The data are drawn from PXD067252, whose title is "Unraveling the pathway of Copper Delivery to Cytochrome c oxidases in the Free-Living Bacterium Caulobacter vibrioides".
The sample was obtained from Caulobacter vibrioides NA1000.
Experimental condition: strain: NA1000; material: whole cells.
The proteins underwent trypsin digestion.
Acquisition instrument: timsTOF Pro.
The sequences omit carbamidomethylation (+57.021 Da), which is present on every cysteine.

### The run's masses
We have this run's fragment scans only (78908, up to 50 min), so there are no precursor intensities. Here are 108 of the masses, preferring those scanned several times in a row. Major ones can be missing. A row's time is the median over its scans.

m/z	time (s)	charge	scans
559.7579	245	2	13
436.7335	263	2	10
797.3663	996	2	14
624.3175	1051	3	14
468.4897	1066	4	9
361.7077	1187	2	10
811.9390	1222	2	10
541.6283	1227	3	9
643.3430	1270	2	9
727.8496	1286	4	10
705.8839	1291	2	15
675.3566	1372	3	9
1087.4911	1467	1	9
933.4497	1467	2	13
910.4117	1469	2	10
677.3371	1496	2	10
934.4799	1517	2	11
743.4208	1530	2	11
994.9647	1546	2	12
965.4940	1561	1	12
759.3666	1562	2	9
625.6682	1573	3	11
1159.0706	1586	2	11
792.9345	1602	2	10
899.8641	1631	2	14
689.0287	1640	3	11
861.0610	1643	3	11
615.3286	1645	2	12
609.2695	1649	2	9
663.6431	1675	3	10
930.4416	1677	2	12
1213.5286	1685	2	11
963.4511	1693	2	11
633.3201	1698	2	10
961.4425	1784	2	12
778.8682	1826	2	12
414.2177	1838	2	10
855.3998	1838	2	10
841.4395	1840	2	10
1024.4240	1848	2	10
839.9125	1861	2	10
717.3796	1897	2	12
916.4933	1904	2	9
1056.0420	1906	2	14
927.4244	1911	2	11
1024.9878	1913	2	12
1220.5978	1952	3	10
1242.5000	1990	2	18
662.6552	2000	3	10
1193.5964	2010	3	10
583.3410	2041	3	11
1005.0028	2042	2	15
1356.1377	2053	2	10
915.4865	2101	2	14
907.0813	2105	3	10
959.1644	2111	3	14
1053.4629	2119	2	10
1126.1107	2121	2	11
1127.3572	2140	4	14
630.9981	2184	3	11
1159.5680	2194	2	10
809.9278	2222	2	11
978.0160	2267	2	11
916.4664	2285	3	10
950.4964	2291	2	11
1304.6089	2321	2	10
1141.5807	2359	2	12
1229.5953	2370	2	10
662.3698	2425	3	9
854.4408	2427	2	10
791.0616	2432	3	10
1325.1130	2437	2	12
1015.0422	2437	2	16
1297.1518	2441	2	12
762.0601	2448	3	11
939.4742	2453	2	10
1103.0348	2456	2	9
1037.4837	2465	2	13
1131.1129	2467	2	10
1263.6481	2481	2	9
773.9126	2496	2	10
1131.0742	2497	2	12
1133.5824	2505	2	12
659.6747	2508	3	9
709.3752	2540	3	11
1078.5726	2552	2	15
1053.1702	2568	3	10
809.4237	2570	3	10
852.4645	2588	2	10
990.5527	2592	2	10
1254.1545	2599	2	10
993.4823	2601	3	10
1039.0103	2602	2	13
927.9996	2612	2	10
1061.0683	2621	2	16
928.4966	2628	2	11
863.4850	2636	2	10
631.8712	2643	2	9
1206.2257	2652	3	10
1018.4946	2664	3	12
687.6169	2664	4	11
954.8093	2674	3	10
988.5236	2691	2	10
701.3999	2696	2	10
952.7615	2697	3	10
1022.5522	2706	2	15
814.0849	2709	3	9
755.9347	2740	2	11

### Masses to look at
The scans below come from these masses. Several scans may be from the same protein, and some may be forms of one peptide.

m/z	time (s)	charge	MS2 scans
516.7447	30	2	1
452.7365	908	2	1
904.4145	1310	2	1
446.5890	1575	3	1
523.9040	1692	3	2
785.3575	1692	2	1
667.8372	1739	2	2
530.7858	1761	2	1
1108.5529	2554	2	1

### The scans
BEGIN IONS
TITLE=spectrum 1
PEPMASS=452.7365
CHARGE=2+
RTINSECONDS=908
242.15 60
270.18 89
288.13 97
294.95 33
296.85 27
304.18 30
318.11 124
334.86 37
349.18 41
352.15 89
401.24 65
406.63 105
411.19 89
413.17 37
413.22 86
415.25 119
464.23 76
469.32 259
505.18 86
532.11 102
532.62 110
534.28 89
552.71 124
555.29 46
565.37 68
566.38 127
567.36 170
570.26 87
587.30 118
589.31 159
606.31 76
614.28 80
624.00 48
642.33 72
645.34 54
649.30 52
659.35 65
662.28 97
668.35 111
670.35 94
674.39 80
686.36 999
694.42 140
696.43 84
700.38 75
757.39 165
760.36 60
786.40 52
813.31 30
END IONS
Matches: {"FAVSSTHR": "95%"}
Source protein: TonB-dependent receptor (CCNA_00185, A0A0H3C662)
Peak assignments: 413.22 (y3), 570.26 (y5-NH3), 587.30 (y5), 668.35 (y6-H2O), 686.36 (y6), 757.39 (y7)

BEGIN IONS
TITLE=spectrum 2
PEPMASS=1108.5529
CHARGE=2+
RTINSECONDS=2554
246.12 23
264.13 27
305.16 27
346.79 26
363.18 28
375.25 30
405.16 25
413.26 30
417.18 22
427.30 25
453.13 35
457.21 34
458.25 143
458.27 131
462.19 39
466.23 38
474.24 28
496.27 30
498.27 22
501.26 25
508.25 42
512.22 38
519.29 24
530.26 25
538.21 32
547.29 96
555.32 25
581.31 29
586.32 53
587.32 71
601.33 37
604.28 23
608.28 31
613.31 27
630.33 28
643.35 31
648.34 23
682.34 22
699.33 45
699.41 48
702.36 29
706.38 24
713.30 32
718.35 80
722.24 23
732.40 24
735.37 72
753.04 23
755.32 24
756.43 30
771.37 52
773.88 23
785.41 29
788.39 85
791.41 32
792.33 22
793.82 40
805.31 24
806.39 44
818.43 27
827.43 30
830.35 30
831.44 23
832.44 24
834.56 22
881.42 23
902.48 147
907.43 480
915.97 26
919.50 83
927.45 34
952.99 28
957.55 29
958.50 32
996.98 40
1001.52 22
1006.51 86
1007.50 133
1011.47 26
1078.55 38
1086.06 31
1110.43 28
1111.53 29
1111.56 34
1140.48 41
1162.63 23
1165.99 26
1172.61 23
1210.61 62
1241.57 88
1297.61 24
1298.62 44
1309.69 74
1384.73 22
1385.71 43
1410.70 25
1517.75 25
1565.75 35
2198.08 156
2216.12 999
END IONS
Matches: {"QYAALTSALGYAVPSTNAFDR": "90%"}
Source protein: TonB-dependent receptor (CCNA_00185, A0A0H3C662)
Peak assignments: 264.13 (a2), 417.18 (b4-NH3), 508.25 (y4), 519.29 (a5), 530.26 (b5-NH3), 547.29 (b5), 604.28 (y5-H2O), 630.33 (b6-H2O), 648.34 (b6), 718.35 (b7-NH3), 735.37 (b7), 788.39 (b8-H2O), 806.39 (b8), 907.43 (y8), 919.50 (b9), 958.50 (b10-H2O), 1006.51 (y9), 1210.61 (b12), 1297.61 (y12), 1309.69 (b13), 1410.70 (y13)
Probable co-eluting peptide: TLVCLMLANNETGVIQPVDK (2+, m/z 1108.08): 474.24 (b4), 586.32 (y5), 587.32 (b5), 699.41 (y6), 831.44 (b7), 902.48 (b8)

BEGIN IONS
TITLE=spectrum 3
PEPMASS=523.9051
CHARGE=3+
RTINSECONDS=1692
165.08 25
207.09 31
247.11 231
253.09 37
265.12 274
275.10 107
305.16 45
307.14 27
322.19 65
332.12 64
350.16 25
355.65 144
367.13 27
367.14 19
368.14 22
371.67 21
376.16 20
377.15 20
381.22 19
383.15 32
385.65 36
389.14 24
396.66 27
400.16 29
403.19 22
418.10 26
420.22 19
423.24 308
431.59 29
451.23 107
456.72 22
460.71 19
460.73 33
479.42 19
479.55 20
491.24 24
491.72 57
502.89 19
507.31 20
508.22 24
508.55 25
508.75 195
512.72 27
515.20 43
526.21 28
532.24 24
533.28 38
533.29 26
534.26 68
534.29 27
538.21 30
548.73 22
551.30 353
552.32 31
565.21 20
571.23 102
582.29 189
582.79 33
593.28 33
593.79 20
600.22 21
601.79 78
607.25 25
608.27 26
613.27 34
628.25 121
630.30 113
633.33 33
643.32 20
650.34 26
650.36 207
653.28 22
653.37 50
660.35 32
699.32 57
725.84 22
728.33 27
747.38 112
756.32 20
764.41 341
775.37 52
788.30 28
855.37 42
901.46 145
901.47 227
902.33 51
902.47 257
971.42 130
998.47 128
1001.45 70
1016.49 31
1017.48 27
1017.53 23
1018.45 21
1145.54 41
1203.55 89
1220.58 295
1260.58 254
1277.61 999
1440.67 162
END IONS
Matches: {"EYGGFDHNVQTFR": "99%"}
Source protein: Deoxyguanosinetriphosphate triphosphohydrolase-like protein (CCNA_02087, B8GX62)
Peak assignments: 253.09 (int(DH)), 265.12 (a2), 275.10 (b2-H2O), 305.16 (y2-NH3), 322.19 (y2), 332.12 (b3-H2O), 377.15 (int(GGFD)), 423.24 (y3), 451.23 (y7++), 508.75 (y8++), 533.29 (y4-H2O), 551.30 (y4), 582.29 (y9++), 601.79 (y10-H2O++), 630.30 (y11-H2O++), 633.33 (y5-NH3), 650.36 (y5), 747.38 (y6-NH3), 764.41 (y6), 788.30 (b7-H2O), 901.47 (y7), 902.47 (y7 isotope), 998.47 (y8-H2O), 1016.49 (y8), 1203.55 (y10-NH3), 1220.58 (y10), 1260.58 (y11-NH3), 1277.61 (y11), 1440.67 (y12)

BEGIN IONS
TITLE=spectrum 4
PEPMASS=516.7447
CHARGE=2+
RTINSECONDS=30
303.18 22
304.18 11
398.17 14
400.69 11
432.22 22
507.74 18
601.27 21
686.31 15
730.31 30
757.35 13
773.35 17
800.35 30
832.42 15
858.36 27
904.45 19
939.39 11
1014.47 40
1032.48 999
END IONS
Matches: {"SQNRDEAGR": "90%"}
Source protein: Deoxyguanosinetriphosphate triphosphohydrolase-like protein (CCNA_02087, B8GX62)
Peak assignments: 303.18 (y3), 400.69 (y7-NH3++), 432.22 (y4), 507.74 (precursor-H2O++), 601.27 (b5), 686.31 (y6-NH3), 730.31 (b6), 800.35 (y7-NH3), 858.36 (b8), 1032.48 (precursor)

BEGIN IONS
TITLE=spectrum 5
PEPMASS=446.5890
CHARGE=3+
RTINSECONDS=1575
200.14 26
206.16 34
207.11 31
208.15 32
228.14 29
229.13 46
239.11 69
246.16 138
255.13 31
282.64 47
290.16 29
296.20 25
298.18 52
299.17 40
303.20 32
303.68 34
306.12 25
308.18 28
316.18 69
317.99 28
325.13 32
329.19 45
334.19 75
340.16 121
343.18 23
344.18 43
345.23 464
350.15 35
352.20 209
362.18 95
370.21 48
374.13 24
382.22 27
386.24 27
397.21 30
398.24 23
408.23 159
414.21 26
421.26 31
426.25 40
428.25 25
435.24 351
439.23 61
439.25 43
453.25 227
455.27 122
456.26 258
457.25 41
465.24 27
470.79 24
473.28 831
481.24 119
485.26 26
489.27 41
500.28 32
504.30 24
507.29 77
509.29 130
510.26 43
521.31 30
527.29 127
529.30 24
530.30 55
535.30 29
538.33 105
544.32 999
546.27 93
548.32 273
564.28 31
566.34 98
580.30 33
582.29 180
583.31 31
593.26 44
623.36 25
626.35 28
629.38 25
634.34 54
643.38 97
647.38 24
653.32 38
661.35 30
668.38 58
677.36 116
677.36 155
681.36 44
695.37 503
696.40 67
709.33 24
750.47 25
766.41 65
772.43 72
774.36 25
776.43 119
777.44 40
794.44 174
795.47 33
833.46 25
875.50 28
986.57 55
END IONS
Matches: {"LTHTLEVAQVAR": "99%"}
Source protein: Deoxyguanosinetriphosphate triphosphohydrolase-like protein (CCNA_02087, B8GX62)
Peak assignments: 228.14 (int(QV)), 229.13 (y2-NH3), 239.11 (int(TH)), 246.16 (y2), 299.17 (int(VAQ)), 334.19 (b3-H2O), 340.16 (int(THT)), 344.18 (int(TLE)), 345.23 (y3), 352.20 (b3), 370.21 (int(AQVA)), 398.24 (int(VAQV)), 435.24 (b4-H2O), 453.25 (b4), 455.27 (y4-H2O), 456.26 (y4-NH3), 473.28 (y4), 481.24 (int(HTLE)), 527.29 (y5-NH3), 544.32 (y5), 548.32 (b5-H2O), 566.34 (b5), 643.38 (y6), 677.36 (b6-H2O), 695.37 (b6), 772.43 (y7), 776.43 (b7-H2O), 794.44 (b7), 986.57 (y9)

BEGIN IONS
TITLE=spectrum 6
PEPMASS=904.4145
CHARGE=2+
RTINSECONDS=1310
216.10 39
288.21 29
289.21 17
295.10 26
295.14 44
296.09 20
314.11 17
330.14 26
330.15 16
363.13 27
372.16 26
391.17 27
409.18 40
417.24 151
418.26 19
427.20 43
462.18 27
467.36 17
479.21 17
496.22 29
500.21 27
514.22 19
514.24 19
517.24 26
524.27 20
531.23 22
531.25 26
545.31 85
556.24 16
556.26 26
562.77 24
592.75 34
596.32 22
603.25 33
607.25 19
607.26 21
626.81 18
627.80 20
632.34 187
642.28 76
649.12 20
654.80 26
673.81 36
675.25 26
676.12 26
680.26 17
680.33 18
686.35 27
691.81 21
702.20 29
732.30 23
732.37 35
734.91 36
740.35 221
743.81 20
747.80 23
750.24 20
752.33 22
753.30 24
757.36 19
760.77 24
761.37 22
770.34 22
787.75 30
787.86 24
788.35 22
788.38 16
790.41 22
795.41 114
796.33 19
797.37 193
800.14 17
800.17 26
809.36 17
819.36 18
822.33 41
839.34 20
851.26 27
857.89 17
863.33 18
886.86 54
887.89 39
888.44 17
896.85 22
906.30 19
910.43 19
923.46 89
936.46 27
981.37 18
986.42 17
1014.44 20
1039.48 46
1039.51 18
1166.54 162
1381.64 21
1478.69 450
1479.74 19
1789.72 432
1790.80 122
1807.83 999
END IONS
Matches: {"SQNPSQQDQYSQELR": "99%"}
Source protein: TonB-dependent receptor (CCNA_00185, A0A0H3C662)
Peak assignments: 216.10 (b2), 288.21 (y2), 330.14 (b3), 409.18 (b4-H2O), 417.24 (y3), 427.20 (b4), 496.22 (b5-H2O), 500.21 (int(QQDQ)), 514.22 (b5), 545.31 (y4), 632.34 (y5), 642.28 (b6), 752.33 (b7-H2O), 753.30 (b7-NH3), 770.34 (b7), 787.86 (y13-H2O++), 788.35 (y13-NH3++), 795.41 (y6), 923.46 (y7), 1166.54 (y9), 1381.64 (y11), 1478.69 (y12), 1807.83 (precursor)

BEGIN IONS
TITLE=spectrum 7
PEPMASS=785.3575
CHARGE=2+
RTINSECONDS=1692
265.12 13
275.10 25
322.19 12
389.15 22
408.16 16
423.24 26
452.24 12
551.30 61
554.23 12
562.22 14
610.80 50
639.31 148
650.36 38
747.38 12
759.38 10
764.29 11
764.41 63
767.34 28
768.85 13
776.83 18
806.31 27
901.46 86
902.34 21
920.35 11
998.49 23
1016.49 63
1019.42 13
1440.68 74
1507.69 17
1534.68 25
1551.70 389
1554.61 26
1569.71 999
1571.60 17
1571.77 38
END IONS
The same neutral mass as scan 3, in a different charge state and at about the same time. Shared peaks include scan 3's y2, y3, y4, y5, y6, y7, y8 and y12.
Matches: {"EYGGFDHNVQTFR": "99%"}
Source protein: Deoxyguanosinetriphosphate triphosphohydrolase-like protein (CCNA_02087, B8GX62)
Peak assignments: 265.12 (a2), 275.10 (b2-H2O), 322.19 (y2), 389.15 (b4-H2O), 423.24 (y3), 551.30 (y4), 554.23 (b5), 610.80 (y10++), 639.31 (y11++), 650.36 (y5), 747.38 (y6-NH3), 764.41 (y6), 776.83 (precursor-NH3++), 806.31 (b7), 901.46 (y7), 902.34 (b8-H2O), 920.35 (b8), 998.49 (y8-H2O), 1016.49 (y8), 1019.42 (b9), 1440.68 (y12), 1569.71 (precursor)

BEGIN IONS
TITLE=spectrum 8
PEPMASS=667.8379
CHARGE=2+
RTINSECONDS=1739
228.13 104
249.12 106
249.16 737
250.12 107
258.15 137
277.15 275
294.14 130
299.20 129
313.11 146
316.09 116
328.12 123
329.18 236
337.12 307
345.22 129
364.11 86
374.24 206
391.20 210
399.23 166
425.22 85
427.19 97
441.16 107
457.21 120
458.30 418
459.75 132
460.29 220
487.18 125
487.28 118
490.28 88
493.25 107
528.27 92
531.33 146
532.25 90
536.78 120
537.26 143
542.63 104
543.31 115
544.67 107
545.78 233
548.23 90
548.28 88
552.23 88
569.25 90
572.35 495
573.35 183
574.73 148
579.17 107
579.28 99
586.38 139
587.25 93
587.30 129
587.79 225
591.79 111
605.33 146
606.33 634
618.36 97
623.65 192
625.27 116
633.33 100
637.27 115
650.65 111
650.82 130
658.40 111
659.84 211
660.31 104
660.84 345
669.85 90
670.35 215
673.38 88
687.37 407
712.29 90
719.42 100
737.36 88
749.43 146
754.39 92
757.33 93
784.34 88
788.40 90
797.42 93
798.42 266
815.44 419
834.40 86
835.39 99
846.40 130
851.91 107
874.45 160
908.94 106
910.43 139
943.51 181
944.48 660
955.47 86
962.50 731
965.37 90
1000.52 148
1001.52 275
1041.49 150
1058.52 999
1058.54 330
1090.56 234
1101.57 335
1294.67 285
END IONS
Matches: {"YINEQDNLGLR": "99%"}
Source protein: TonB-dependent receptor (CCNA_00185, A0A0H3C662)
Peak assignments: 249.16 (a2), 277.15 (b2), 345.22 (y3), 391.20 (b3), 458.30 (y4), 487.18 (int(NEQD)), 572.35 (y5), 670.35 (y6-NH3), 687.37 (y6), 797.42 (y7-H2O), 798.42 (y7-NH3), 815.44 (y7), 944.48 (y8), 1041.49 (y9-NH3), 1058.52 (y9)

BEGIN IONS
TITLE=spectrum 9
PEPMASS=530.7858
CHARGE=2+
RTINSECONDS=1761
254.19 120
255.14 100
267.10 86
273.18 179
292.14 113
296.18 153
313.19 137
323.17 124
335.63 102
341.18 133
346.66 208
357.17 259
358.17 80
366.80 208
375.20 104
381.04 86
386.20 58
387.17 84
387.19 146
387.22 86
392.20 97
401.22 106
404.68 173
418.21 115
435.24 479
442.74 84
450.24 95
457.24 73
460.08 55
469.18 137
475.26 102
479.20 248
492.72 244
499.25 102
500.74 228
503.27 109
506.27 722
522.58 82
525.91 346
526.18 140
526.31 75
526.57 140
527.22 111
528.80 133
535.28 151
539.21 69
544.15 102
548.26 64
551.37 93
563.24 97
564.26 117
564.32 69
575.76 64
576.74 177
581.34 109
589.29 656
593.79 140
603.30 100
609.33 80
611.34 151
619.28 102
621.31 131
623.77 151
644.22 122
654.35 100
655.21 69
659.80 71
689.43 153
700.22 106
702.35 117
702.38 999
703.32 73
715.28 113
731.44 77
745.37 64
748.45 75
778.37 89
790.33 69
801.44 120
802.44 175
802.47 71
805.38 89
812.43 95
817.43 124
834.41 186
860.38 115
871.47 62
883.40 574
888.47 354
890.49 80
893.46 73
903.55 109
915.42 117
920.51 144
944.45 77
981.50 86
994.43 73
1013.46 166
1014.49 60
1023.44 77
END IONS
Matches: {"ATSVLDVAER": "99%"}
Source protein: Two-component response regulator (CCNA_00297, A0A0H3C5L0)
Peak assignments: 341.18 (b4-H2O), 358.17 (y3-NH3), 375.20 (y3), 401.22 (y7++), 457.24 (y4-NH3), 589.29 (y5), 702.38 (y6), 801.44 (y7), 888.47 (y8)

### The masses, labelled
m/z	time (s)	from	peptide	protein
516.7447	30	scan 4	SQNRDEAGR	CCNA_02087
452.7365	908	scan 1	FAVSSTHR	TonB-dependent receptor (A0A0H3C662)
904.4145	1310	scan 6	SQNPSQQDQYSQELR	TonB-dependent receptor (A0A0H3C662)
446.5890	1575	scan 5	LTHTLEVAQVAR	CCNA_02087
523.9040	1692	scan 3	EYGGFDHNVQTFR	CCNA_02087
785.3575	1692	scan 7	EYGGFDHNVQTFR	CCNA_02087
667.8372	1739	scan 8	YINEQDNLGLR	TonB-dependent receptor (A0A0H3C662)
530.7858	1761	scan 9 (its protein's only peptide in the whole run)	ATSVLDVAER	Two-component response regulator (A0A0H3C5L0) (rests on one peptide)
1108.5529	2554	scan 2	QYAALTSALGYAVPSTNAFDR	TonB-dependent receptor (A0A0H3C662)

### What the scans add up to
- Scans 1, 2, 6 and 8: 4 peptides of TonB-dependent receptor (CCNA_00185, A0A0H3C662). These scans cover residues 240-247, 259-269, 313-333 and 391-405 of its 841 residues.
- Scans 3, 4, 5 and 7: 3 peptides of Deoxyguanosinetriphosphate triphosphohydrolase-like protein (CCNA_02087, B8GX62). These scans cover residues 71-82, 123-135 and 356-364 of its 394 residues.